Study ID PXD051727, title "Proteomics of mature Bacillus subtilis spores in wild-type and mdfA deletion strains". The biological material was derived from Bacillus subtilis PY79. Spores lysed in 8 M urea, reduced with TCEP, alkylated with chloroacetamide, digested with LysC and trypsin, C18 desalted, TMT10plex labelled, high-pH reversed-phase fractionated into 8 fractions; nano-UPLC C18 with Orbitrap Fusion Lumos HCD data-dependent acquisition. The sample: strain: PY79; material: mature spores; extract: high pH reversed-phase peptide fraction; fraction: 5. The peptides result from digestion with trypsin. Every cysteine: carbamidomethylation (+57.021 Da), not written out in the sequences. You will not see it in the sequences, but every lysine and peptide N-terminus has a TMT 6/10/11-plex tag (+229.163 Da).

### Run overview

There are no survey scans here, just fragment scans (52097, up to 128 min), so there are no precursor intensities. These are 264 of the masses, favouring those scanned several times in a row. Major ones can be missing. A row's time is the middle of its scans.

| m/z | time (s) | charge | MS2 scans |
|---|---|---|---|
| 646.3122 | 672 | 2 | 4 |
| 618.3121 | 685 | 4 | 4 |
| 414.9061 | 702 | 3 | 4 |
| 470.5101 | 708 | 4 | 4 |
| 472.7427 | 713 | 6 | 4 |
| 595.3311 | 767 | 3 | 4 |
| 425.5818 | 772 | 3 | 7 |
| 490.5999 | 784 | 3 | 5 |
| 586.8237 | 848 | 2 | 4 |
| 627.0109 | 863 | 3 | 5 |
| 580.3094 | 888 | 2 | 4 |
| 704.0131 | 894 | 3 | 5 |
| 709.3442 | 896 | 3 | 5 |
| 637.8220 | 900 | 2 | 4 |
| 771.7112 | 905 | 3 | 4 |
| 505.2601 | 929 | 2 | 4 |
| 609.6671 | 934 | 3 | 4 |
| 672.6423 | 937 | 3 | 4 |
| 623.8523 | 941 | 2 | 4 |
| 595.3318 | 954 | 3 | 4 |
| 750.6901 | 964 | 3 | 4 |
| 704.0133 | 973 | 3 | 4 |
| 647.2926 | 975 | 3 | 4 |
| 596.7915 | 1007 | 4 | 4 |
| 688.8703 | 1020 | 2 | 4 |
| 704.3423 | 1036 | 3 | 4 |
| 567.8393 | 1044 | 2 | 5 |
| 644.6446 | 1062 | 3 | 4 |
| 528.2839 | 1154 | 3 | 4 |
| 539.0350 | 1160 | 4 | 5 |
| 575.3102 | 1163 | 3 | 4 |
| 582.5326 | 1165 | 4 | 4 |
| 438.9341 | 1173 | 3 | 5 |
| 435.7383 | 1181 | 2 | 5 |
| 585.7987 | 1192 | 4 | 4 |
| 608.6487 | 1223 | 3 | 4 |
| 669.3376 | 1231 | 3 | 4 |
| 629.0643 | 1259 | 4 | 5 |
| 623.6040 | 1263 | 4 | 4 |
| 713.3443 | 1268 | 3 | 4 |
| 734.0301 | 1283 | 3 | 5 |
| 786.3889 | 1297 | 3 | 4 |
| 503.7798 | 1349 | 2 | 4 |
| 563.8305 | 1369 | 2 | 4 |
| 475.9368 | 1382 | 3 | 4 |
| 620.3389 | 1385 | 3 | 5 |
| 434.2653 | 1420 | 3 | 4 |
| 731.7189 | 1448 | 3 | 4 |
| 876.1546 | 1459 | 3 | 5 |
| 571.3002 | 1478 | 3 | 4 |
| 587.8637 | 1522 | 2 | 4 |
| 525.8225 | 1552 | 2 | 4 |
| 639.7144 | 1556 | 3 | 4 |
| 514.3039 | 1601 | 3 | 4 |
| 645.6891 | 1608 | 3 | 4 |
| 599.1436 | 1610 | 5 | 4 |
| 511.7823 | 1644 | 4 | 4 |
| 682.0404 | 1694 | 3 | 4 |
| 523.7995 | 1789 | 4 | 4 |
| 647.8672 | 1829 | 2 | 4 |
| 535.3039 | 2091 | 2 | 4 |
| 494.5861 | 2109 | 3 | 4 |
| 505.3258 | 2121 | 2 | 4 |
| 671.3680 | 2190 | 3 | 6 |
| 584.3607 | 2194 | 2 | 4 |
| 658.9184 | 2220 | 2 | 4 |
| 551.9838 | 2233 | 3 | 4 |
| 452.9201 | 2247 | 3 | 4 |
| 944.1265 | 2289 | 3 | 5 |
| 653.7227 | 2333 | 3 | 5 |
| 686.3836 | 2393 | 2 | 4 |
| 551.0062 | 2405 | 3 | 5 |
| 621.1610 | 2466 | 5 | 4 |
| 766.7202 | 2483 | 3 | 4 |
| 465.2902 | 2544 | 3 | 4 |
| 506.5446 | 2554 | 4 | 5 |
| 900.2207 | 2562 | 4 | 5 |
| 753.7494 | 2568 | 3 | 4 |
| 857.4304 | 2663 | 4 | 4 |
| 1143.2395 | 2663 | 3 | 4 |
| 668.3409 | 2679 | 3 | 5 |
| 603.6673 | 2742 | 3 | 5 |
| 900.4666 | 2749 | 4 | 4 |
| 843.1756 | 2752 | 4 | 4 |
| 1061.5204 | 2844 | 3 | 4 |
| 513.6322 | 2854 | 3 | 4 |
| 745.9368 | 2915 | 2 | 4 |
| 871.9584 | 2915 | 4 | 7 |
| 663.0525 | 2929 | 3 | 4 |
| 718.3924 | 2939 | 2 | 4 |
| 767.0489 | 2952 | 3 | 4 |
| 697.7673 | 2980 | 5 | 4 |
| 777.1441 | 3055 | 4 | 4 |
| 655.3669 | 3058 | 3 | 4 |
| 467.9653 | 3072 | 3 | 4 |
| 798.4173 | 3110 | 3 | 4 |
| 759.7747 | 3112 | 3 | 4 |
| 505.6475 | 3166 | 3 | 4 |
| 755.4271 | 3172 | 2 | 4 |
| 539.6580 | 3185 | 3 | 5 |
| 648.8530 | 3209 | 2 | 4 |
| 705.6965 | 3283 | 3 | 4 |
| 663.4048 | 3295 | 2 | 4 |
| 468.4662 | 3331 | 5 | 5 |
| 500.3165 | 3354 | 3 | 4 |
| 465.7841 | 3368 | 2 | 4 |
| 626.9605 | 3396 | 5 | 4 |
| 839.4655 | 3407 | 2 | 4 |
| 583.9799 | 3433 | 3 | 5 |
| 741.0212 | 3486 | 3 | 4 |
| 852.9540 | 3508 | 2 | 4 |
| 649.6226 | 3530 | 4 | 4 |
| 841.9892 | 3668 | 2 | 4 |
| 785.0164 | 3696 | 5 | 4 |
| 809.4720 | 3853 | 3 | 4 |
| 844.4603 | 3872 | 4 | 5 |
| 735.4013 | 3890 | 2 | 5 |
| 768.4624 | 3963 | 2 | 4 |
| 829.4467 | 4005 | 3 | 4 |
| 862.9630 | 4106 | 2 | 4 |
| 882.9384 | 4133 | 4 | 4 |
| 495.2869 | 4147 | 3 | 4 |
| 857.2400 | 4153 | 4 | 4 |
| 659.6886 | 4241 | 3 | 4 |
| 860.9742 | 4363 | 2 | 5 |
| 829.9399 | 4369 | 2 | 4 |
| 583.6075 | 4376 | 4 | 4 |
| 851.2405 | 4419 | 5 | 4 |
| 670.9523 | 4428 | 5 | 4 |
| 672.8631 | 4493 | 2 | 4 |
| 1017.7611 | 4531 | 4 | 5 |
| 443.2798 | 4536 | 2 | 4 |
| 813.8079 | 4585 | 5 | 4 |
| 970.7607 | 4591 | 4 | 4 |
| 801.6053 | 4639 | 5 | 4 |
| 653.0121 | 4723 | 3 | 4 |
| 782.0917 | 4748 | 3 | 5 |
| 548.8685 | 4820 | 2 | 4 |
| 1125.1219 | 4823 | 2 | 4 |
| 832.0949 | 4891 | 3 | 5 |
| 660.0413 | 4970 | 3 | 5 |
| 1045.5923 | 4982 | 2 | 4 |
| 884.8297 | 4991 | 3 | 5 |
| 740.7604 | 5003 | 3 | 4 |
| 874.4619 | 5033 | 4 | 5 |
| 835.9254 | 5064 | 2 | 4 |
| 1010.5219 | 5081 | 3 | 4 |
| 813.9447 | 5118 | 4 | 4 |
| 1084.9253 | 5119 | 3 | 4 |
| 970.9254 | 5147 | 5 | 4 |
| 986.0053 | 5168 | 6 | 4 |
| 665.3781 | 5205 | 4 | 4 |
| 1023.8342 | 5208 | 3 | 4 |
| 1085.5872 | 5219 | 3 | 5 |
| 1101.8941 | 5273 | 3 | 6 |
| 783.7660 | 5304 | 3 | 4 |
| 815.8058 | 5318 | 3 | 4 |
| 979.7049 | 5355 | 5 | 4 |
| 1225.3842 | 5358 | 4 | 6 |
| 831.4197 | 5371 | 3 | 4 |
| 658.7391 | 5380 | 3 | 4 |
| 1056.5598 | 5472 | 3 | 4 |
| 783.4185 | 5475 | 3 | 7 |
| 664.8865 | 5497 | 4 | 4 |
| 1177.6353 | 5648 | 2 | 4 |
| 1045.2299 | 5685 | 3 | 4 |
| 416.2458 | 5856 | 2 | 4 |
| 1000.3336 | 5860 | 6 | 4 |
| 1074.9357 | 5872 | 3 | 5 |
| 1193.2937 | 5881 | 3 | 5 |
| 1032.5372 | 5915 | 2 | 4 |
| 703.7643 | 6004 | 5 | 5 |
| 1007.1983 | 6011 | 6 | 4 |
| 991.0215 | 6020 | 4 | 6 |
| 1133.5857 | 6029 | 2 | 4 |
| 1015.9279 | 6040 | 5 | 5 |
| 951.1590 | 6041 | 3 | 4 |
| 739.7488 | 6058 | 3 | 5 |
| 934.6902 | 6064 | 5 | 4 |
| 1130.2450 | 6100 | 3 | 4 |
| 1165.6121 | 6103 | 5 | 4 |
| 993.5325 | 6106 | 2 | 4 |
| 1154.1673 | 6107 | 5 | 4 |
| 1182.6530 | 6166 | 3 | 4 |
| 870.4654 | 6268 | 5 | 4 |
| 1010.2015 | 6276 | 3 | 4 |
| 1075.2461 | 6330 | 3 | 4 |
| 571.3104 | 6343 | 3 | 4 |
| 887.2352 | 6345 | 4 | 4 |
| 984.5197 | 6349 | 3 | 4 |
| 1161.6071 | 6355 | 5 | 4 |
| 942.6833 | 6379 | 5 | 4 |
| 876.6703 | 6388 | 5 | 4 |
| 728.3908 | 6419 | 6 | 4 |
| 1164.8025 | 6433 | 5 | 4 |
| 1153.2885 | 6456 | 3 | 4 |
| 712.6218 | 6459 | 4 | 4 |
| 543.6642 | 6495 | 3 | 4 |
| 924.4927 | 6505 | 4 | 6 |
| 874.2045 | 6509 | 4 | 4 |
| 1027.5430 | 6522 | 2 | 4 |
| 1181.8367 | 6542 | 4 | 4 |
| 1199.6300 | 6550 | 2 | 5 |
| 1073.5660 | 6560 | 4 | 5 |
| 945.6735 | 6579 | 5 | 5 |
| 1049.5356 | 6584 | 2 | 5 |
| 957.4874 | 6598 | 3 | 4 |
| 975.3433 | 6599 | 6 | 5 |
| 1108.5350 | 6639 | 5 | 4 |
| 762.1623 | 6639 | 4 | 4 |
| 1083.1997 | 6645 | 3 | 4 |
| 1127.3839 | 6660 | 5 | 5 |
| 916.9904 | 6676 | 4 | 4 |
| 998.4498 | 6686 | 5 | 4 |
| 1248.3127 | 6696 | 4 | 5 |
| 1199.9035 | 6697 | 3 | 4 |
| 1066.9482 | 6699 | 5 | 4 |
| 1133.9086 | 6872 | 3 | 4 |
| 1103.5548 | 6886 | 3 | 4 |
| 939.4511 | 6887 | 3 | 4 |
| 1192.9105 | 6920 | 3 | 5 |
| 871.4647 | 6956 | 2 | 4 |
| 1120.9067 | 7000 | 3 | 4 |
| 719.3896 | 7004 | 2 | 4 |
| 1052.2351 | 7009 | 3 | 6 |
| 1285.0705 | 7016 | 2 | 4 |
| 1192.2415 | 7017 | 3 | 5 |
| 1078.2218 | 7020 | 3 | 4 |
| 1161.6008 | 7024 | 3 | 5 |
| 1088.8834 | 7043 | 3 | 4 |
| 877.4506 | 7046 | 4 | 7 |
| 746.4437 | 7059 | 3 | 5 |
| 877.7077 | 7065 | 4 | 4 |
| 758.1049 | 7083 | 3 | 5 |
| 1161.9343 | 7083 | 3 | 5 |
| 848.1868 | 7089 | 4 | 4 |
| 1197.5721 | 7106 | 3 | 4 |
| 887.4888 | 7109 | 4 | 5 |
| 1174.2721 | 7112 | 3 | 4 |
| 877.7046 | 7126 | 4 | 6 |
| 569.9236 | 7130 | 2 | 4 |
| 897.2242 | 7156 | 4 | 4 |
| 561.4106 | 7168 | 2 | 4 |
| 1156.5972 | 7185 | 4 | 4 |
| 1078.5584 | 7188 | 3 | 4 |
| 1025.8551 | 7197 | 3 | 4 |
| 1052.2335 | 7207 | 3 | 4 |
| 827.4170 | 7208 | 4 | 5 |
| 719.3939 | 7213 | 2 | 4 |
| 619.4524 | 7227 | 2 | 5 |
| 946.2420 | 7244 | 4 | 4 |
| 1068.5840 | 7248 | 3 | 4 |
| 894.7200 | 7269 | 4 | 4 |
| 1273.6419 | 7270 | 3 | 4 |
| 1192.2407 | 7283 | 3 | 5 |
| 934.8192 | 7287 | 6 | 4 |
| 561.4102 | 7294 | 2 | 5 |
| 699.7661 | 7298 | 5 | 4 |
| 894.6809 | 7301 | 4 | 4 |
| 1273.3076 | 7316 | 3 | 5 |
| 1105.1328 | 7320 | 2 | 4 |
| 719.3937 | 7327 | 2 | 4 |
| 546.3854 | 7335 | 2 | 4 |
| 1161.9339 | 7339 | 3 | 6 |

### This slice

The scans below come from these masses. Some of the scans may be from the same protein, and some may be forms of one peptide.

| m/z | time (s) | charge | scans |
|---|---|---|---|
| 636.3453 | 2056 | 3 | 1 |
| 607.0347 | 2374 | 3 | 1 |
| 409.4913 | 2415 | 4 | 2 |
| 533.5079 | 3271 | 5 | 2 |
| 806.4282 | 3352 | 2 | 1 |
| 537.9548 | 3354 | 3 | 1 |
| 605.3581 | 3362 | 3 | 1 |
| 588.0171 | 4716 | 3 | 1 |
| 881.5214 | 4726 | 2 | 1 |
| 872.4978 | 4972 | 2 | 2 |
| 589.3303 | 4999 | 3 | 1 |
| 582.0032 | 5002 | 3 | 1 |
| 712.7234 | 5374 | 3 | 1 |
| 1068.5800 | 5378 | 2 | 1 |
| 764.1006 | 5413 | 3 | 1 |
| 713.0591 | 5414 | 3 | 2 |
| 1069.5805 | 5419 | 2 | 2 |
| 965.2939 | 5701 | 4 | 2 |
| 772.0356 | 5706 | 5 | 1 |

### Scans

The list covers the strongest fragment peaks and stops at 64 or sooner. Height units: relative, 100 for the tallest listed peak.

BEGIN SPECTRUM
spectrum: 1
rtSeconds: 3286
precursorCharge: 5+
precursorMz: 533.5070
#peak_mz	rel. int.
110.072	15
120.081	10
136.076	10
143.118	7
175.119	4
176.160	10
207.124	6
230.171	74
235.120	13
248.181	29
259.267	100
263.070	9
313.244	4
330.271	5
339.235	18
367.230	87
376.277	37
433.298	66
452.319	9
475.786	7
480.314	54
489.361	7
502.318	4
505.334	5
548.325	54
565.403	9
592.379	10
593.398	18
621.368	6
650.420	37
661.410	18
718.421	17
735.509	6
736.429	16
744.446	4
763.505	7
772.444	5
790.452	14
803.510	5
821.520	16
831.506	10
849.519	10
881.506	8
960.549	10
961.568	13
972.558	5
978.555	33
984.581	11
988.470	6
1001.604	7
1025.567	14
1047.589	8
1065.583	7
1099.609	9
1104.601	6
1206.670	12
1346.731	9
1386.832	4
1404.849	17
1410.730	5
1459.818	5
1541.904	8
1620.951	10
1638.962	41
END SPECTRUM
Peptide: HIIGLM[Oxidation]DPHKGSIELN[Deamidated]GK
Est. probability: 0.99
Close rivals: n/a
Peaks accounted for: 110.072 = imm H; 207.124 = internal PH-CO; 230.171 = tag ion; 235.120 = internal PH; 263.070 = internal M[Oxidation]D; 339.235 = a1+; 367.230 = b1+; 376.277 = y1+; 433.298 = y2+; 452.319 = a2+; 480.314 = b2+; 502.318 = internal KGS; 548.325 = y3+; 565.403 = a3+; 592.379 = internal PHK; 593.398 = b3+; 650.420 = b4+; 661.410 = y4+; 735.509 = a5+; 736.429 = internal PHKGS; 763.505 = b5+; 772.444 = y5-H2O+; 790.452 = y5+; 849.519 = internal PHKGSI; 961.568 = b7-CH4SO+; 972.558 = y7-H2O+; 1025.567 = b7+; 1047.589 = y8+; 1104.601 = b8-H2O+; 1386.832 = y9-H2O+; 1404.849 = y9+; 1541.904 = y10+; 1620.951 = y11-H2O+; 1638.962 = y11+

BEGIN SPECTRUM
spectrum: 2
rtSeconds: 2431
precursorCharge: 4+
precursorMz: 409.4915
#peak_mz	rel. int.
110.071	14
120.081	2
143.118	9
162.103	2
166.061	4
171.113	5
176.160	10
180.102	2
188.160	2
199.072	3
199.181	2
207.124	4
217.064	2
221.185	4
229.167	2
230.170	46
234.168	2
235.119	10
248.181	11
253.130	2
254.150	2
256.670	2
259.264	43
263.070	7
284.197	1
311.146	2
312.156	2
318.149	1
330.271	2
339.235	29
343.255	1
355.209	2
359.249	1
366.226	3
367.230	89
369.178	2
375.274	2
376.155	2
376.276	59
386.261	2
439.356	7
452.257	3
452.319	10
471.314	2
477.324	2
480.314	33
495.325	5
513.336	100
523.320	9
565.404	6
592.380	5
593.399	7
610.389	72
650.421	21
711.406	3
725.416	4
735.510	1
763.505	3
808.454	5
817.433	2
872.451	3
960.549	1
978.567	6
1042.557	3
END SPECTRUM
Compared with scan 1, the neutral mass is about 1028.56 Da lighter. Recurring here: that scan's b1+, b2+, b3+, b4+, b5+ and y1+. Moved by the same mass: that scan's y10+ to 513.336 (y2+ here), y11+ to 610.389 (y3+ here).
Peptide: HIIGLM[Oxidation]DPHK
Est. probability: 0.99
Close rivals: n/a
Peaks accounted for: 110.071 = imm H; 143.118 = internal IG-CO; 171.113 = internal IG; 207.124 = internal PH-CO; 230.170 = tag ion; 235.119 = internal PH; 263.070 = internal M[Oxidation]D; 284.197 = internal IIG; 318.149 = internal GLM[Oxidation]; 339.235 = a1+; 359.249 = y1-NH3+; 367.230 = b1+; 376.155 = internal LM[Oxidation]D; 376.276 = y1+; 452.319 = a2+; 480.314 = b2+; 495.325 = y2-H2O+; 513.336 = y2+; 565.404 = a3+; 592.380 = y3-H2O+; 593.399 = b3+; 610.389 = y3+; 650.421 = b4+; 725.416 = y4+; 735.510 = a5+; 763.505 = b5+; 808.454 = y5-CH4SO+; 872.451 = y5+; 1042.557 = y7+

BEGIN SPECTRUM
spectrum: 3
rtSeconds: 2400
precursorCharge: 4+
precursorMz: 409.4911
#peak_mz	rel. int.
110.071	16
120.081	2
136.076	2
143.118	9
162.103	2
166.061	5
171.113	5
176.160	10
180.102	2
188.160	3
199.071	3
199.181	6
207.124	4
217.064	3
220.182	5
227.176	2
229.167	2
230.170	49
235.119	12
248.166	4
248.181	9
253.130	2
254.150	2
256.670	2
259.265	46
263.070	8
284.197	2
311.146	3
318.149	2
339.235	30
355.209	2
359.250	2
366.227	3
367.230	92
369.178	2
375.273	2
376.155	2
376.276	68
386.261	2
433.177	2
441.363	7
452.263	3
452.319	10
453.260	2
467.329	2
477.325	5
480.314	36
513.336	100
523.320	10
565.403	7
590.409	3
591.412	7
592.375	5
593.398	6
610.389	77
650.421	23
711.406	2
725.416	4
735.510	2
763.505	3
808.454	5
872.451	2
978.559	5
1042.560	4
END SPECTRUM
The same precursor as scan 2. Shared peaks include that scan's b4+, b5+, y1+, y2+, y3+, y4+, y5+ and y7+.
Peptide: HIIGLM[Oxidation]DPHK
Est. probability: 0.99
Close rivals: n/a
Peaks accounted for: 110.071 = imm H; 143.118 = internal IG-CO; 171.113 = internal IG; 199.181 = internal II-CO; 207.124 = internal PH-CO; 227.176 = internal II; 230.170 = tag ion; 235.119 = internal PH; 263.070 = internal M[Oxidation]D; 284.197 = internal IIG; 318.149 = internal GLM[Oxidation]; 339.235 = a1+; 359.250 = y1-NH3+; 367.230 = b1+; 376.155 = internal LM[Oxidation]D; 376.276 = y1+; 433.177 = internal GLM[Oxidation]D; 452.319 = a2+; 480.314 = b2+; 513.336 = y2+; 565.403 = a3+; 592.375 = y3-H2O+; 593.398 = b3+; 610.389 = y3+; 650.421 = b4+; 725.416 = y4+; 735.510 = a5+; 763.505 = b5+; 808.454 = y5-CH4SO+; 872.451 = y5+; 978.559 = y7-CH4SO+; 1042.560 = y7+

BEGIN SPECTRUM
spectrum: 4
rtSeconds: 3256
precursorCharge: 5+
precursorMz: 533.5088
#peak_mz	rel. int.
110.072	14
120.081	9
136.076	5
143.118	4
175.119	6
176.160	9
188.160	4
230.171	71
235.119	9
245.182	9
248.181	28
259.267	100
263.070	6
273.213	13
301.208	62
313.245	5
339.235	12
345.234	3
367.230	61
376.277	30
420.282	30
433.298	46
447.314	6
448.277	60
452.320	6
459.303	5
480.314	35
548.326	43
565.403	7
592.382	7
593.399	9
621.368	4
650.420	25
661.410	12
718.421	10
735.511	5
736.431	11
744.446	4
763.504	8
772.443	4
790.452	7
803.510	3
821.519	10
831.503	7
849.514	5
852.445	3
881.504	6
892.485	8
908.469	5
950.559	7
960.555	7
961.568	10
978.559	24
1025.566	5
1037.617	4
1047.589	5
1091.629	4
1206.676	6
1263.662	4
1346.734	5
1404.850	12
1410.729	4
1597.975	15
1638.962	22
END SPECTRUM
Same precursor as scan 1. The peaks in common include scan 1's y1+, y2+, y3+, y4+, y5+, y8+, y9+ and y11+.
Peptide: HIIGLM[Oxidation]DPHKGSIELN[Deamidated]GK
Est. probability: 0.99
Close rivals: n/a
Peaks accounted for: 110.072 = imm H; 230.171 = tag ion; 339.235 = a1+; 367.230 = b1+; 376.277 = y1+; 433.298 = y2+; 452.320 = a2+; 480.314 = b2+; 548.326 = y3+; 565.403 = a3+; 592.382 = internal PHK; 593.399 = b3+; 650.420 = b4+; 661.410 = y4+; 735.511 = a5+; 736.431 = internal PHKGS; 763.504 = b5+; 772.443 = y5-H2O+; 790.452 = y5+; 849.514 = internal PHKGSI; 961.568 = b7-CH4SO+; 1025.566 = b7+; 1047.589 = y8+; 1404.850 = y9+; 1638.962 = y11+

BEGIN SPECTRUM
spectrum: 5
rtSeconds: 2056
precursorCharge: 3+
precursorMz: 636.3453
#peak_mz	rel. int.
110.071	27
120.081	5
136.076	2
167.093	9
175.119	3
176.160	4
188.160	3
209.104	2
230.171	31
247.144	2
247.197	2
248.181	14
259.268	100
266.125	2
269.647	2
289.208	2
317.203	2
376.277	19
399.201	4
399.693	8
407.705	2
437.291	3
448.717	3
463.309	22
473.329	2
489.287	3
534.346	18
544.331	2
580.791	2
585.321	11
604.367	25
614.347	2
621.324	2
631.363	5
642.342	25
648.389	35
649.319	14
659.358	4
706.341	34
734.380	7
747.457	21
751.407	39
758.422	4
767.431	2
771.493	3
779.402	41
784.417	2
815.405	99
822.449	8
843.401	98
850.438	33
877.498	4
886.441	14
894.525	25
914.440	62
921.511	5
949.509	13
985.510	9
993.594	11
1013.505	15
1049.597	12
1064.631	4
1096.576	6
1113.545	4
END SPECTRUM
Peptide: SM[Oxidation]GQGHAVFVNASK
Est. probability: 0.99
Close rivals: n/a
Peaks accounted for: 110.071 = imm H; 120.081 = imm F; 209.104 = internal HA; 230.171 = tag ion; 247.144 = internal VF; 266.125 = internal GHA; 289.208 = a1+; 317.203 = b1+; 376.277 = y1+; 448.717 = b7-H2O++; 463.309 = y2+; 534.346 = y3+; 580.791 = b9++; 585.321 = b4-CH4SO+; 621.324 = b10-H2O++; 631.363 = y4-NH3+; 642.342 = b5-CH4SO+; 648.389 = y4+; 649.319 = b4+; 706.341 = b5+; 747.457 = y5+; 779.402 = b6-CH4SO+; 815.405 = a6+; 843.401 = b6+; 850.438 = b7-CH4SO+; 877.498 = y6-NH3+; 886.441 = a7+; 894.525 = y6+; 914.440 = b7+; 949.509 = b8-CH4SO+; 985.510 = a8+; 993.594 = y7+; 1013.505 = b8+; 1064.631 = y8+; 1096.576 = b9-CH4SO+

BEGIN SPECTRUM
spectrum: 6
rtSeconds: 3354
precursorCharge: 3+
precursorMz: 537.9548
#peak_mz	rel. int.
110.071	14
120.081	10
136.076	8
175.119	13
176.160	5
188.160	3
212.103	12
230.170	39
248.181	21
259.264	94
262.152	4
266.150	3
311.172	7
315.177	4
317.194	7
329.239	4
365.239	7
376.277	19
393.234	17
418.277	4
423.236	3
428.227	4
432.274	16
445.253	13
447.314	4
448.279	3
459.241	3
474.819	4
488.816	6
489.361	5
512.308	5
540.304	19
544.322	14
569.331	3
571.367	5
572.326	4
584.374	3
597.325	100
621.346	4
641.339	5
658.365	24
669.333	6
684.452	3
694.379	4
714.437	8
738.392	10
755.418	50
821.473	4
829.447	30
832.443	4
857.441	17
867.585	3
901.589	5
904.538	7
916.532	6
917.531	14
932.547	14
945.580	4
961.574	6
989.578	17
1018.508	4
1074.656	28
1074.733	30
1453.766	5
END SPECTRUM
Peptide: YFGPYPNVQAAR
Est. probability: 0.99
Close rivals: n/a
Peaks accounted for: 120.081 = imm F; 136.076 = imm Y; 175.119 = y1+; 212.103 = internal PN; 230.170 = tag ion; 311.172 = internal PNV; 317.194 = y3+; 365.239 = a1+; 393.234 = b1+; 428.227 = y4-NH3+; 445.253 = y4+; 512.308 = a2+; 540.304 = b2+; 544.322 = y5+; 569.331 = a3+; 597.325 = b3+; 641.339 = y6-NH3+; 658.365 = y6+; 694.379 = b4+; 738.392 = y7-NH3+; 755.418 = y7+; 829.447 = a5+; 857.441 = b5+

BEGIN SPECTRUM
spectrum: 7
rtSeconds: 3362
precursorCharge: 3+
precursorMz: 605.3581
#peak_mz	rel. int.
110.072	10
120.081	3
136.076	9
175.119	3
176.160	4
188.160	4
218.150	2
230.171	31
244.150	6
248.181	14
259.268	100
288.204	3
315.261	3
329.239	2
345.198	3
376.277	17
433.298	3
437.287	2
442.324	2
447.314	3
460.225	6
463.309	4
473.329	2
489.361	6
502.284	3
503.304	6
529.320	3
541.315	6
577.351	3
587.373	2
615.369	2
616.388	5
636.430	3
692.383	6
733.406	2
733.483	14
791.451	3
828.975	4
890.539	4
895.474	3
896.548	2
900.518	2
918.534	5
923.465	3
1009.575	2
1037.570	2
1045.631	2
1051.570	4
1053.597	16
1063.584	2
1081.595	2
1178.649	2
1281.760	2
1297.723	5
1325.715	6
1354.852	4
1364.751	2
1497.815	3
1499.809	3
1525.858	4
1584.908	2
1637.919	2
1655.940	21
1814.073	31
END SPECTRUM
Peptide: DDKTYPFIK
Est. probability: 0.99
Close rivals: n/a
Peaks accounted for: 120.081 = imm F; 136.076 = imm Y; 230.171 = tag ion; 345.198 = b1+; 376.277 = y1+; 460.225 = b2+; 489.361 = y2+; 636.430 = y3+; 733.483 = y4+; 890.539 = a4+; 896.548 = y5+; 900.518 = b4-H2O+; 918.534 = b4+; 1053.597 = a5+; 1063.584 = b5-H2O+; 1081.595 = b5+; 1178.649 = b6+; 1297.723 = a7+; 1325.715 = b7+; 1354.852 = y7+; 1814.073 = prec+

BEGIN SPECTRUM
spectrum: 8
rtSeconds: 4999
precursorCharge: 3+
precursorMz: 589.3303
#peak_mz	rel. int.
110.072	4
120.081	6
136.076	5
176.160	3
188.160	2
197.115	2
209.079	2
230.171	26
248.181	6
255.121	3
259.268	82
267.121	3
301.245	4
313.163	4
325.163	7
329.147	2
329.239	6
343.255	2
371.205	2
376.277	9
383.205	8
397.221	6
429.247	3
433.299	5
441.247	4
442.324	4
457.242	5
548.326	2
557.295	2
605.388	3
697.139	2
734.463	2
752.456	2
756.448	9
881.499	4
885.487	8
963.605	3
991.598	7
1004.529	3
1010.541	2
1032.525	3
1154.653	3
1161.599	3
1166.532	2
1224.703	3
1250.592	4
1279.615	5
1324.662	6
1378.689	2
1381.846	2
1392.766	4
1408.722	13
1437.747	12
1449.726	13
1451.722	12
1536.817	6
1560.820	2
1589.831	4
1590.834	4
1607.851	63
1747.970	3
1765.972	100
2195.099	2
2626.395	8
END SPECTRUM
Peptide: VIYFEEIASSK + a sodium ion in place of a proton (+21.982 Da) (site open)
Est. probability: 0.40
Close rivals: other - 0.60
Peaks accounted for: 120.081 = imm F; 136.076 = imm Y; 230.171 = tag ion; 301.245 = a1+; 329.239 = b1+; 376.277 = y1+; 442.324 = b2+; 605.388 = b3+; 734.463 = y5+; 752.456 = b4+; 881.499 = b5+; 885.487 = y6+; 1004.529 = a6+; 1032.525 = b6+; 1161.599 = y8+; 1324.662 = y9+; 1437.747 = y10+; 1765.972 = prec+

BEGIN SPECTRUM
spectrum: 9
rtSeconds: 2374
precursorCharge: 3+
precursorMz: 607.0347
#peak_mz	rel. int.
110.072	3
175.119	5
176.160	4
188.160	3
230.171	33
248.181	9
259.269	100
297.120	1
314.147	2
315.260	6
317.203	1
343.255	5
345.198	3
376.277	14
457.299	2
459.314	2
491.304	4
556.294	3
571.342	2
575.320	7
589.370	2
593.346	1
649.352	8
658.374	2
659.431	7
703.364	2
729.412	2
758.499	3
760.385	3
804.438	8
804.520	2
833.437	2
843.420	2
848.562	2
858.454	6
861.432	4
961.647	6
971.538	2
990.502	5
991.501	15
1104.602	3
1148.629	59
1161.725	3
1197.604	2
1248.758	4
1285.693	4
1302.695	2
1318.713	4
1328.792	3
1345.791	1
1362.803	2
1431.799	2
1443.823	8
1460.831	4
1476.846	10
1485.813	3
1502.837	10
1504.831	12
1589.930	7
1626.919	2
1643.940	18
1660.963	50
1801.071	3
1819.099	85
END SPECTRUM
Peptide: INNSAELKDK
Est. probability: 0.90
Close rivals: n/a
Peaks accounted for: 230.171 = tag ion; 315.260 = a1+; 343.255 = b1+; 376.277 = y1+; 457.299 = b2+; 491.304 = y2+; 571.342 = b3+; 658.374 = b4+; 729.412 = b5+; 848.562 = y3+; 858.454 = b6+; 961.647 = y4+; 971.538 = b7+; 1161.725 = y6+; 1248.758 = y7+; 1328.792 = b8+; 1362.803 = y8+; 1443.823 = b9+; 1476.846 = y9+; 1819.099 = prec+

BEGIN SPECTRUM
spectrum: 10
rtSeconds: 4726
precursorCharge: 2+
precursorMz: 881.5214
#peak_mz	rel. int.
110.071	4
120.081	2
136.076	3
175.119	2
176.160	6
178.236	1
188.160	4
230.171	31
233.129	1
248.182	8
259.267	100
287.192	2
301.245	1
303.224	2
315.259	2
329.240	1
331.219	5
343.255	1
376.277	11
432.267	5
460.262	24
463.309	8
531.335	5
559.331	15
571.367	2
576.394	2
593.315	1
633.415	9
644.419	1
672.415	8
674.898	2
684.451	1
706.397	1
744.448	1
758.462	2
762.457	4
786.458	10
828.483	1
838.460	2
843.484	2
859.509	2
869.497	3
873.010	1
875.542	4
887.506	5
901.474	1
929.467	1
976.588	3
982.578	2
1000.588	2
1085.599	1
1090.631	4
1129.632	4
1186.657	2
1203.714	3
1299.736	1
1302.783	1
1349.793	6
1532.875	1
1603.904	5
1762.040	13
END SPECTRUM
Peptide: TEVLNTLEGLSK
Est. probability: 0.99
Close rivals: n/a
Peaks accounted for: 230.171 = tag ion; 303.224 = a1+; 331.219 = b1+; 376.277 = y1+; 432.267 = a2+; 460.262 = b2+; 463.309 = y2+; 531.335 = a3+; 559.331 = b3+; 576.394 = y3+; 633.415 = y4+; 644.419 = a4+; 672.415 = b4+; 744.448 = y5-H2O+; 758.462 = a5+; 762.457 = y5+; 786.458 = b5+; 859.509 = a6+; 869.497 = b6-H2O+; 873.010 = prec-NH3++; 875.542 = y6+; 887.506 = b6+; 976.588 = y7+; 982.578 = b7-H2O+; 1000.588 = b7+; 1090.631 = y8+; 1129.632 = b8+; 1186.657 = b9+; 1203.714 = y9+; 1299.736 = b10+; 1302.783 = y10+; 1762.040 = prec+

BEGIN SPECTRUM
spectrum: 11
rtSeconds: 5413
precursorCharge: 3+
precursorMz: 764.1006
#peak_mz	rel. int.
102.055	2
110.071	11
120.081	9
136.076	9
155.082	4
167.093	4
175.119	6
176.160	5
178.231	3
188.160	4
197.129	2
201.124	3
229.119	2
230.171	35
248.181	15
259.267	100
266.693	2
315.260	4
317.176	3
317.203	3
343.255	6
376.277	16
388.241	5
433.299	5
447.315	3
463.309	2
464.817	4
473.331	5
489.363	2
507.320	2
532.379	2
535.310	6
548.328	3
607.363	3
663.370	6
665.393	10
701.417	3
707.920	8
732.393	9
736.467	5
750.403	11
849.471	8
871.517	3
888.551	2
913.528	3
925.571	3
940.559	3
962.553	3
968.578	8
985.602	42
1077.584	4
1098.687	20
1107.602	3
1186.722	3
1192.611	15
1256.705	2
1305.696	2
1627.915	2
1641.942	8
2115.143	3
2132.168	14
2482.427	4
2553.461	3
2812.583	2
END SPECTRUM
Peptide: SAFQSVLDDIPGIGEKR
Est. probability: 0.99
Close rivals: n/a
Peaks accounted for: 102.055 = imm E; 120.081 = imm F; 175.119 = y1+; 230.171 = tag ion; 266.693 = y2++; 317.203 = b1+; 388.241 = b2+; 507.320 = a3+; 532.379 = y2+; 535.310 = b3+; 607.363 = y9++; 663.370 = b4+; 701.417 = y4-NH3+; 732.393 = b5-H2O+; 750.403 = b5+; 849.471 = b6+; 871.517 = y6-NH3+; 888.551 = y6+; 962.553 = b7+; 968.578 = y7-NH3+; 985.602 = y7+; 1077.584 = b8+; 1098.687 = y8+; 1192.611 = b9+; 1305.696 = b10+; 1627.915 = y13+

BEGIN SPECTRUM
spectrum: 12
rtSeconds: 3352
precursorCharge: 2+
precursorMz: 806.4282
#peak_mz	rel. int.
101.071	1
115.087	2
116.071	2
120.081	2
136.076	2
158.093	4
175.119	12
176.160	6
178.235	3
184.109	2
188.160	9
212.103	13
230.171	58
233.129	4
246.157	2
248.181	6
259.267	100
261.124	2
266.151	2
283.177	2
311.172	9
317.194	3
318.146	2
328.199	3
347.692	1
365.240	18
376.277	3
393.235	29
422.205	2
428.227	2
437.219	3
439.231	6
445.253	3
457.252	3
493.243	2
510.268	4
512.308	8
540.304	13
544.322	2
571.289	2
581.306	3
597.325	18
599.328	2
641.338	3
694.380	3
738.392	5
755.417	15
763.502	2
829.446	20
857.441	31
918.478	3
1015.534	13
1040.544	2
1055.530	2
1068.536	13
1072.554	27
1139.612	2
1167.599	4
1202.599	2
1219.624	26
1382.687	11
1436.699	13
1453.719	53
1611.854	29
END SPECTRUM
Same neutral mass as scan 6, in a different charge state and at about the same time. Recurring here: that scan's b3+, b4+, b5+, y1+, y3+, y4+, y5+ and y7+.
Peptide: YFGPYPNVQAAR
Est. probability: 0.99
Close rivals: n/a
Peaks accounted for: 101.071 = imm Q; 120.081 = imm F; 136.076 = imm Y; 158.093 = y1-NH3+; 175.119 = y1+; 184.109 = internal PN-CO; 212.103 = internal PN; 230.171 = tag ion; 233.129 = internal PY-CO; 246.157 = y2+; 261.124 = internal PY; 311.172 = internal PNV; 317.194 = y3+; 318.146 = internal GPY; 365.240 = a1+; 393.235 = b1+; 428.227 = y4-NH3+; 439.231 = internal PNVQ; 445.253 = y4+; 510.268 = internal PNVQA; 512.308 = a2+; 540.304 = b2+; 544.322 = y5+; 571.289 = internal PYPNV; 581.306 = internal PNVQAA; 597.325 = b3+; 641.338 = y6-NH3+; 694.380 = b4+; 738.392 = y7-NH3+; 755.417 = y7+; 829.446 = a5+; 857.441 = b5+; 918.478 = y8+; 1015.534 = y9+; 1040.544 = a7+; 1055.530 = y10-NH3+; 1068.536 = b7+; 1072.554 = y10+; 1139.612 = a8+; 1167.599 = b8+; 1202.599 = y11-NH3+; 1219.624 = y11+; 1611.854 = prec+

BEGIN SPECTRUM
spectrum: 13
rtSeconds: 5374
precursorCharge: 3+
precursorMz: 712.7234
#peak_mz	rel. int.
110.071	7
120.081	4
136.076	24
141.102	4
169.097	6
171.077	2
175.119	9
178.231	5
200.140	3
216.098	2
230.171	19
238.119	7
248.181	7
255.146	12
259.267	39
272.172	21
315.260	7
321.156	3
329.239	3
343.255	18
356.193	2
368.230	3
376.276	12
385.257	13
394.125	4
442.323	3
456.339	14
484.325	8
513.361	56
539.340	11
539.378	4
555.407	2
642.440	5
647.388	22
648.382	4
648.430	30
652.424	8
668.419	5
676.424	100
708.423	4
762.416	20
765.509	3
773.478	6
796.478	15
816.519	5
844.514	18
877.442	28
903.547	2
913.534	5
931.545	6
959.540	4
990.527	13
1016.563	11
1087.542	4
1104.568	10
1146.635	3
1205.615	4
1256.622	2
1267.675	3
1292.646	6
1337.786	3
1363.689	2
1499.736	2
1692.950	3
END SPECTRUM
Peptide: LLGYPASTNLDDYVLPR
Est. probability: 0.99
Close rivals: n/a
Peaks accounted for: 136.076 = imm Y; 141.102 = internal PA-CO; 169.097 = internal PA; 175.119 = y1+; 216.098 = internal TN; 230.171 = tag ion; 255.146 = y2-NH3+; 272.172 = y2+; 315.260 = a1+; 343.255 = b1+; 368.230 = y3-NH3+; 385.257 = y3+; 394.125 = internal DDY; 456.339 = b2+; 484.325 = y4+; 513.361 = b3+; 647.388 = y5+; 648.430 = a4+; 676.424 = b4+; 762.416 = y6+; 773.478 = b5+; 816.519 = a6+; 844.514 = b6+; 877.442 = y7+; 903.547 = a7+; 913.534 = b7-H2O+; 931.545 = b7+; 990.527 = y8+; 1087.542 = y9-NH3+; 1104.568 = y9+; 1146.635 = b9+; 1205.615 = y10+; 1292.646 = y11+; 1363.689 = y12+

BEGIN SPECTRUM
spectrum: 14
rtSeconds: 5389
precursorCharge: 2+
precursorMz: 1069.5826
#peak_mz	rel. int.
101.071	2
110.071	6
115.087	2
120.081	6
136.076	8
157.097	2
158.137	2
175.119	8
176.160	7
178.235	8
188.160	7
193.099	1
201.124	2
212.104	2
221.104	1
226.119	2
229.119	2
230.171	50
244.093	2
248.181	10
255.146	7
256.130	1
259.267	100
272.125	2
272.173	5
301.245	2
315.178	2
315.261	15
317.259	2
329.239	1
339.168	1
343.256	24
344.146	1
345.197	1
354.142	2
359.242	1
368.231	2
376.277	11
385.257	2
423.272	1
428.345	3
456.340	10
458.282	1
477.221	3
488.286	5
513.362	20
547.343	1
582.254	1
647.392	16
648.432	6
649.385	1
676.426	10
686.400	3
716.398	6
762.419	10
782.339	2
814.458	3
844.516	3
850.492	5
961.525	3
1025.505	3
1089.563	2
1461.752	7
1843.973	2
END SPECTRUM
Peptide: LLGYPASTNLDDYVLPR via the M+2 peak
Est. probability: 0.90
Close rivals: LLGYPASTN[Deamidated]LDDYVLPR via the M+1 peak - 0.05
Deamidation and a 13C precursor both add about 1 Da.
Peaks accounted for (top candidate): 136.076 = imm Y; 175.119 = y1+; 230.171 = tag ion; 255.146 = y2-NH3+; 256.130 = internal PAS; 272.173 = y2+; 315.261 = a1+; 343.256 = b1+; 344.146 = internal LDD; 368.231 = y3-NH3+; 385.257 = y3+; 428.345 = a2+; 456.340 = b2+; 513.362 = b3+; 647.392 = y5+; 648.432 = a4+; 676.426 = b4+; 762.419 = y6+; 844.516 = b6+

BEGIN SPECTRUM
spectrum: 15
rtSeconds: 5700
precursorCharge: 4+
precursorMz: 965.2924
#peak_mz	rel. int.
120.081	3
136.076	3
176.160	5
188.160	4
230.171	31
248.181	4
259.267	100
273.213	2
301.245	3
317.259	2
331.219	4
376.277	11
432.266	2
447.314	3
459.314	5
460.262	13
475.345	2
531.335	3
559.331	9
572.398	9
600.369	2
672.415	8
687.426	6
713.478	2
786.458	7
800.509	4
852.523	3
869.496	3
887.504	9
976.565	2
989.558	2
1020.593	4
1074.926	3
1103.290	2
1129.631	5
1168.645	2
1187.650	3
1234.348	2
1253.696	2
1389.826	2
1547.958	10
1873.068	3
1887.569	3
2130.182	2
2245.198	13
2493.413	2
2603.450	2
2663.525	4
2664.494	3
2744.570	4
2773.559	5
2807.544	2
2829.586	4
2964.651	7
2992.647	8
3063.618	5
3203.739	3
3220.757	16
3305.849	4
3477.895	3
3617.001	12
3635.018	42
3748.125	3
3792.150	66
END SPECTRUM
Peptide: TEVLNTLEGLSKEEQDKGLGYIDIM[Oxidation]K via the M+2 peak
Est. probability: 0.99
Close rivals: n/a
Peaks accounted for: 136.076 = imm Y; 230.171 = tag ion; 331.219 = b1+; 376.277 = y1+; 432.266 = a2+; 459.314 = y2-CH4SO+; 460.262 = b2+; 531.335 = a3+; 559.331 = b3+; 572.398 = y3-CH4SO+; 672.415 = b4+; 687.426 = y4-CH4SO+; 786.458 = b5+; 800.509 = y5-CH4SO+; 869.496 = b6-H2O+; 887.504 = b6+; 1020.593 = y7-CH4SO+; 1129.631 = b8+; 1168.645 = b9-H2O+; 1547.958 = y10-CH4SO+; 1873.068 = b13+; 2130.182 = b15+; 2245.198 = b16+; 2493.413 = y16-CH4SO+; 2663.525 = y18-CH4SO+; 2829.586 = b20+; 2964.651 = a21+; 2992.647 = b21+; 3203.739 = b23-NH3+; 3220.757 = b23+

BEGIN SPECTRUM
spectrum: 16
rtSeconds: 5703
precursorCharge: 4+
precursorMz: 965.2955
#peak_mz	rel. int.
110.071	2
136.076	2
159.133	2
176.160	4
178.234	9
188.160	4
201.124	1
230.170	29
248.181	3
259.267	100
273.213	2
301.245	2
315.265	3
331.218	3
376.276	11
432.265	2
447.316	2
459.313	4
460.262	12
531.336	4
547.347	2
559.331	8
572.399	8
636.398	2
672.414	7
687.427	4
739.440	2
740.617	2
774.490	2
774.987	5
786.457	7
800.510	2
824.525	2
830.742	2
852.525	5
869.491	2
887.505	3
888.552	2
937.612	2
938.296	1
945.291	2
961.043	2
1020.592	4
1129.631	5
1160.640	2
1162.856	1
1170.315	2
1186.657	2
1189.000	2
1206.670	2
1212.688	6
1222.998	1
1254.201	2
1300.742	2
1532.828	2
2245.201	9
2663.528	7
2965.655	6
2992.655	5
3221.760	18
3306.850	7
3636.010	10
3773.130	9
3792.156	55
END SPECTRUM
Peptide: TEVLNTLEGLSKEEQDKGLGYIDIM[Oxidation]K via the M+2 peak
Est. probability: 0.90
Close rivals: n/a
Peaks accounted for: 136.076 = imm Y; 230.170 = tag ion; 331.218 = b1+; 376.276 = y1+; 432.265 = a2+; 459.313 = y2-CH4SO+; 460.262 = b2+; 531.336 = a3+; 559.331 = b3+; 572.399 = y3-CH4SO+; 636.398 = y3+; 672.414 = b4+; 687.427 = y4-CH4SO+; 786.457 = b5+; 800.510 = y5-CH4SO+; 869.491 = b6-H2O+; 887.505 = b6+; 1020.592 = y7-CH4SO+; 1129.631 = b8+; 1186.657 = b9+; 2245.201 = b16+; 2663.528 = y18-CH4SO+; 2992.655 = b21+

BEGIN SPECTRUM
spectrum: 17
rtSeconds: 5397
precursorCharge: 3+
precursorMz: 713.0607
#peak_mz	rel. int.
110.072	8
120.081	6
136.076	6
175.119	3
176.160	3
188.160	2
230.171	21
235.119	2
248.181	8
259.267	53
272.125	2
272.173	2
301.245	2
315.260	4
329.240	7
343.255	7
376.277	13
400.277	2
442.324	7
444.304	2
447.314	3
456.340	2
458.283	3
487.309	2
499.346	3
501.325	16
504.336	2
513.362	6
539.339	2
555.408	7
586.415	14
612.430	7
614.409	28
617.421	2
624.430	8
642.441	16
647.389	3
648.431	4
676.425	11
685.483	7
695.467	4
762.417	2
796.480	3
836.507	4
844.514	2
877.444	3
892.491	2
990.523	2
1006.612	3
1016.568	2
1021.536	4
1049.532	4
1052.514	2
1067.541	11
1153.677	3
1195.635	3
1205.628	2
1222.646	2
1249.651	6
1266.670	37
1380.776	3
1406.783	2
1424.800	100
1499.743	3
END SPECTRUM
Peptide: LLGYPASTNLDDYVLPR via the M+1 peak
Est. probability: 0.90
Close rivals: n/a
Peaks accounted for: 136.076 = imm Y; 175.119 = y1+; 230.171 = tag ion; 272.173 = y2+; 315.260 = a1+; 343.255 = b1+; 456.340 = b2+; 513.362 = b3+; 647.389 = y5+; 648.431 = a4+; 676.425 = b4+; 762.417 = y6+; 844.514 = b6+; 877.444 = y7+; 990.523 = y8+; 1205.628 = y10+

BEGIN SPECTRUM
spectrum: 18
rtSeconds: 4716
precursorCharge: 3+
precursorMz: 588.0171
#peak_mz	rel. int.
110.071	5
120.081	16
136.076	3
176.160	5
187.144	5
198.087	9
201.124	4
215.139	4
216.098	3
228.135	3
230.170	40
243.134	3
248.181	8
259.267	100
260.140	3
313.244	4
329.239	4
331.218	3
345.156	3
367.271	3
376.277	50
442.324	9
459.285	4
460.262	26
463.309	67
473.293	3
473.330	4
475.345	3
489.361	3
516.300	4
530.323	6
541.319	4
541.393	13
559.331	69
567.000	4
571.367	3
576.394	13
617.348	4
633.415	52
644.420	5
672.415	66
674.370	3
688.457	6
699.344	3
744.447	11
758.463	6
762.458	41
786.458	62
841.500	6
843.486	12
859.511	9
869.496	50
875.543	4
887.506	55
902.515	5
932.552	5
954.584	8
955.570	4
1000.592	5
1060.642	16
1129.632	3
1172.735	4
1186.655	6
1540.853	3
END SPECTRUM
The same neutral mass as scan 10, at another charge and at about the same time. The peaks in common include scan 10's b8+, b9+, y1+, y2+, y3+, y4+, y5+ and y6+.
Peptide: TEVLNTLEGLSK
Est. probability: 0.99
Close rivals: n/a
Peaks accounted for: 187.144 = internal TL-CO; 198.087 = internal NT-H2O; 201.124 = internal LS; 215.139 = internal TL; 216.098 = internal NT; 228.135 = internal LN; 230.170 = tag ion; 243.134 = internal LE; 331.218 = b1+; 376.277 = y1+; 460.262 = b2+; 463.309 = y2+; 541.319 = b3-H2O+; 559.331 = b3+; 576.394 = y3+; 633.415 = y4+; 644.420 = a4+; 672.415 = b4+; 744.447 = y5-H2O+; 758.463 = a5+; 762.458 = y5+; 786.458 = b5+; 859.511 = a6+; 869.496 = b6-H2O+; 875.543 = y6+; 887.506 = b6+; 1000.592 = b7+; 1129.632 = b8+; 1186.655 = b9+

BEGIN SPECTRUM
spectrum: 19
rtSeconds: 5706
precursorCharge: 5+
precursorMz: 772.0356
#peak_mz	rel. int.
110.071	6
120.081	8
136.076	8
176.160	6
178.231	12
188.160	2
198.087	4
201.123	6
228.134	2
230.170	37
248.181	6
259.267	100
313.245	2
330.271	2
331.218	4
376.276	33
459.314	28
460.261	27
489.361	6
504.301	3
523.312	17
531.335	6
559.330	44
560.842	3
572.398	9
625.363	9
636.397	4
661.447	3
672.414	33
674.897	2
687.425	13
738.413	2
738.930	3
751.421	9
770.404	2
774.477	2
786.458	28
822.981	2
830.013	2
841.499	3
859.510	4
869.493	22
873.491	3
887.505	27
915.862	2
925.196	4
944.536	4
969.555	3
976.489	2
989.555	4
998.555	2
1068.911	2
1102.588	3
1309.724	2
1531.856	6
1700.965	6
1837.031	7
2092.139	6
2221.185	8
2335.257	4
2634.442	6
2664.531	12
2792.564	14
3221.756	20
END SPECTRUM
Relative to scan 18, the neutral mass is about 2094.11 Da heavier. Recurring here: scan 18's b1+, b2+, b3+, b4+, b5+, b6+ and y1+.
Peptide: TEVLNTLEGLSKEEQDKGLGYIDIM[Oxidation]K
Est. probability: 0.90
Close rivals: n/a
Peaks accounted for: 136.076 = imm Y; 228.134 = internal GLG; 230.170 = tag ion; 331.218 = b1+; 376.276 = y1+; 459.314 = y2-CH4SO+; 460.261 = b2+; 523.312 = y2+; 531.335 = a3+; 559.330 = b3+; 572.398 = y3-CH4SO+; 636.397 = y3+; 672.414 = b4+; 687.425 = y4-CH4SO+; 751.421 = y4+; 786.458 = b5+; 859.510 = a6+; 869.493 = b6-H2O+; 887.505 = b6+; 1837.031 = y12-H2O+; 2792.564 = y19-CH4SO+

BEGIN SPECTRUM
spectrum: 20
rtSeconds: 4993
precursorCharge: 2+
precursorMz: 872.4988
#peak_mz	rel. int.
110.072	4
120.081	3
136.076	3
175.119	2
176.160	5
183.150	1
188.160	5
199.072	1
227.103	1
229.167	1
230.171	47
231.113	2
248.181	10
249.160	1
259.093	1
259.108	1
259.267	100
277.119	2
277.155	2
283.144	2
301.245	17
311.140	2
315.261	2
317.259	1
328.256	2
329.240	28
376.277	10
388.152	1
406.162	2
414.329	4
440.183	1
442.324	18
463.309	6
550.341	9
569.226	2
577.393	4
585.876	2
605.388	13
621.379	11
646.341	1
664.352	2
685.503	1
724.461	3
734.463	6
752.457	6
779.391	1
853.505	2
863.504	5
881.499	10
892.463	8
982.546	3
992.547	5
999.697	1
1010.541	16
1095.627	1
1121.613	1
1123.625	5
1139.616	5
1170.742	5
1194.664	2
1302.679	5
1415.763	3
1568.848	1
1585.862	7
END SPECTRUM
Peptide: VIYFEEIASSK
Est. probability: 0.99
Close rivals: n/a
Peaks accounted for: 120.081 = imm F; 136.076 = imm Y; 230.171 = tag ion; 249.160 = internal IY-CO; 259.093 = internal EE; 259.108 = internal FE-H2O; 277.119 = internal FE; 277.155 = internal IY; 283.144 = internal YF-CO; 301.245 = a1+; 311.140 = internal YF; 329.240 = b1+; 376.277 = y1+; 388.152 = internal FEE-H2O; 406.162 = internal FEE; 414.329 = a2+; 440.183 = internal YFE; 442.324 = b2+; 463.309 = y2+; 550.341 = y3+; 569.226 = internal YFEE; 577.393 = a3+; 605.388 = b3+; 621.379 = y4+; 724.461 = a4+; 734.463 = y5+; 752.457 = b4+; 853.505 = a5+; 863.504 = y6+; 881.499 = b5+; 982.546 = a6+; 992.547 = y7+; 1010.541 = b6+; 1095.627 = a7+; 1121.613 = y8-H2O+; 1123.625 = b7+; 1139.616 = y8+; 1194.664 = b8+; 1302.679 = y9+; 1415.763 = y10+

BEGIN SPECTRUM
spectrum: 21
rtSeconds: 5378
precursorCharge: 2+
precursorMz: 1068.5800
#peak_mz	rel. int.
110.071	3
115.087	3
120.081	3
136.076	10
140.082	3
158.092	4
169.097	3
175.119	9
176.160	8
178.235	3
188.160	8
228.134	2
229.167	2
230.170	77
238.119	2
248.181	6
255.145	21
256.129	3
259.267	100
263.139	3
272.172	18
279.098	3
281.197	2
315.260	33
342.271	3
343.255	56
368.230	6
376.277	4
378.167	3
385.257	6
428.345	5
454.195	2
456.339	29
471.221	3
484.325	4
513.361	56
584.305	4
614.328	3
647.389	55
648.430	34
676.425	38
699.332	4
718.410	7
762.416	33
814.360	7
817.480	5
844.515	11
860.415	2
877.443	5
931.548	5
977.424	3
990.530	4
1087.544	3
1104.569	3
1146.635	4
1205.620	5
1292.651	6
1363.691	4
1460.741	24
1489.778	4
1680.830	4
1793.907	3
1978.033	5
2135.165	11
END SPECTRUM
The same neutral mass as scan 13, in a different charge state and at about the same time. Shared peaks include that scan's y5+, y6+, y7+, y8+, y9+, y10+, y11+ and y12+.
Peptide: LLGYPASTNLDDYVLPR
Est. probability: 0.99
Close rivals: n/a
Peaks accounted for: 136.076 = imm Y; 158.092 = y1-NH3+; 169.097 = internal PA; 175.119 = y1+; 228.134 = internal NL; 230.170 = tag ion; 238.119 = internal PAS-H2O; 255.145 = y2-NH3+; 256.129 = internal PAS; 263.139 = internal YV; 272.172 = y2+; 279.098 = internal DY; 315.260 = a1+; 343.255 = b1+; 368.230 = y3-NH3+; 378.167 = internal DYV; 385.257 = y3+; 428.345 = a2+; 456.339 = b2+; 471.221 = internal PASTN; 484.325 = y4+; 513.361 = b3+; 584.305 = internal PASTNL; 647.389 = y5+; 648.430 = a4+; 676.425 = b4+; 762.416 = y6+; 844.515 = b6+; 860.415 = y7-NH3+; 877.443 = y7+; 931.548 = b7+; 990.530 = y8+; 1087.544 = y9-NH3+; 1104.569 = y9+; 1146.635 = b9+; 1205.620 = y10+; 1292.651 = y11+; 1363.691 = y12+; 1460.741 = y13+; 1489.778 = b12+; 1680.830 = y15+; 1793.907 = y16+

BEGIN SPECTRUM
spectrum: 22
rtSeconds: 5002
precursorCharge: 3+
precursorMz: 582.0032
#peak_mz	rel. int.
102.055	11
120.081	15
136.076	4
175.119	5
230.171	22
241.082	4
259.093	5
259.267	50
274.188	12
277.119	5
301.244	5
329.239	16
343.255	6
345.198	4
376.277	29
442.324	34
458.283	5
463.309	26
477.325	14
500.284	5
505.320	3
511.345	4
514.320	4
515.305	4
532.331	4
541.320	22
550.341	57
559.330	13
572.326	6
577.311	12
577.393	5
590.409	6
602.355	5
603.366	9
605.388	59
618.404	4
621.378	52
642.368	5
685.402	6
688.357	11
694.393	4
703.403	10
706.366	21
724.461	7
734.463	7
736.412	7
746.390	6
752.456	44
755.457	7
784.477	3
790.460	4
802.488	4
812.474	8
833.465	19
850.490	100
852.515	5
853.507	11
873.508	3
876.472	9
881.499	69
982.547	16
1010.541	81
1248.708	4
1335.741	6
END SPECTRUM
The same neutral mass as scan 20, at another charge and at about the same time. The peaks in common include that scan's b4+, b5+, b6+, y1+, y2+, y3+, y4+ and y5+.
Peptide: VIYFEEIASSK
Est. probability: 0.99
Close rivals: n/a
Peaks accounted for: 102.055 = imm E; 120.081 = imm F; 136.076 = imm Y; 230.171 = tag ion; 241.082 = internal EE-H2O; 259.093 = internal EE; 277.119 = internal FE; 301.244 = a1+; 329.239 = b1+; 376.277 = y1+; 442.324 = b2+; 463.309 = y2+; 532.331 = y3-H2O+; 550.341 = y3+; 577.393 = a3+; 603.366 = y4-H2O+; 605.388 = b3+; 621.378 = y4+; 724.461 = a4+; 734.463 = y5+; 752.456 = b4+; 853.507 = a5+; 881.499 = b5+; 982.547 = a6+; 1010.541 = b6+
Apparently also in the isolation window: DLTM[Oxidation]LGLSGIIDPPRPEVR, 4+, precursor 581.82. Ions: 175.119 = y1+; 274.188 = y2+; 458.283 = b2+; 500.284 = y4+; 559.330 = b3+; 706.366 = b4+; 850.490 = y7+; 876.472 = b6+; 1248.708 = y11+; 1335.741 = y12+

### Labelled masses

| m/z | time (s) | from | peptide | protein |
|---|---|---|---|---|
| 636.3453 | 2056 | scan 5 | SM[Oxidation]GQGHAVFVNASK | znuA |
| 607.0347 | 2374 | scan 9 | INNSAELKDK | ydaG |
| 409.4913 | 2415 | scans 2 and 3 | HIIGLM[Oxidation]DPHK | ecsA |
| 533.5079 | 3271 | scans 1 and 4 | HIIGLM[Oxidation]DPHKGSIELN[Deamidated]GK | ecsA |
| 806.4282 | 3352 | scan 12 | YFGPYPNVQAAR | uvrC |
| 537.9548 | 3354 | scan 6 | YFGPYPNVQAAR | uvrC |
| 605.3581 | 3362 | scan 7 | DDKTYPFIK | uvrC |
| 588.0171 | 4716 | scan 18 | TEVLNTLEGLSK | znuA |
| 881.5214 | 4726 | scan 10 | TEVLNTLEGLSK | znuA |
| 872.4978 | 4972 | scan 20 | VIYFEEIASSK | znuA |
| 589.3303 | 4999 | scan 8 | VIYFEEIASSK with a sodium ion in place of a proton (+21.982 Da) (unlocalised) (only a guess) | znuA, if the peptide is right |
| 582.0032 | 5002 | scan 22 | VIYFEEIASSK | znuA |
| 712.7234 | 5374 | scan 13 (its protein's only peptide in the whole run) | LLGYPASTNLDDYVLPR | disA (rests on one peptide) |
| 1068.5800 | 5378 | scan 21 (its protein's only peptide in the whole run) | LLGYPASTNLDDYVLPR | disA (rests on one peptide) |
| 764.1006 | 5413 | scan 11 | SAFQSVLDDIPGIGEKR | uvrC |
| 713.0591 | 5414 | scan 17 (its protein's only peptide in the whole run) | LLGYPASTNLDDYVLPR via the M+1 peak | disA (rests on one peptide) |
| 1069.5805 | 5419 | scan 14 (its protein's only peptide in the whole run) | LLGYPASTNLDDYVLPR via the M+2 peak | disA (rests on one peptide) |
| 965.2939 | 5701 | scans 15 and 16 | TEVLNTLEGLSKEEQDKGLGYIDIM[Oxidation]K via the M+2 peak | znuA |
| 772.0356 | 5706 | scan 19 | TEVLNTLEGLSKEEQDKGLGYIDIM[Oxidation]K | znuA |

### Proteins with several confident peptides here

- Scans 1, 2, 3 and 4: 2 peptides of ABC-type transporter ATP-binding protein EcsA (ecsA, P55339). These scans cover residues 48-65 of its 247 residues.
- Scans 5, 10, 15, 16, 18, 19, 20 and 22: 4 peptides of High-affinity zinc uptake system protein ZnuA (znuA, O34966). These scans cover residues 106-119, 257-267 and 280-305 of its 319 residues. Scan 8 may belong here too.
- Scans 6, 7, 11 and 12: 3 peptides of UvrABC system protein C (uvrC, P14951). These scans cover residues 95-103, 125-136 and 533-549 of its 590 residues.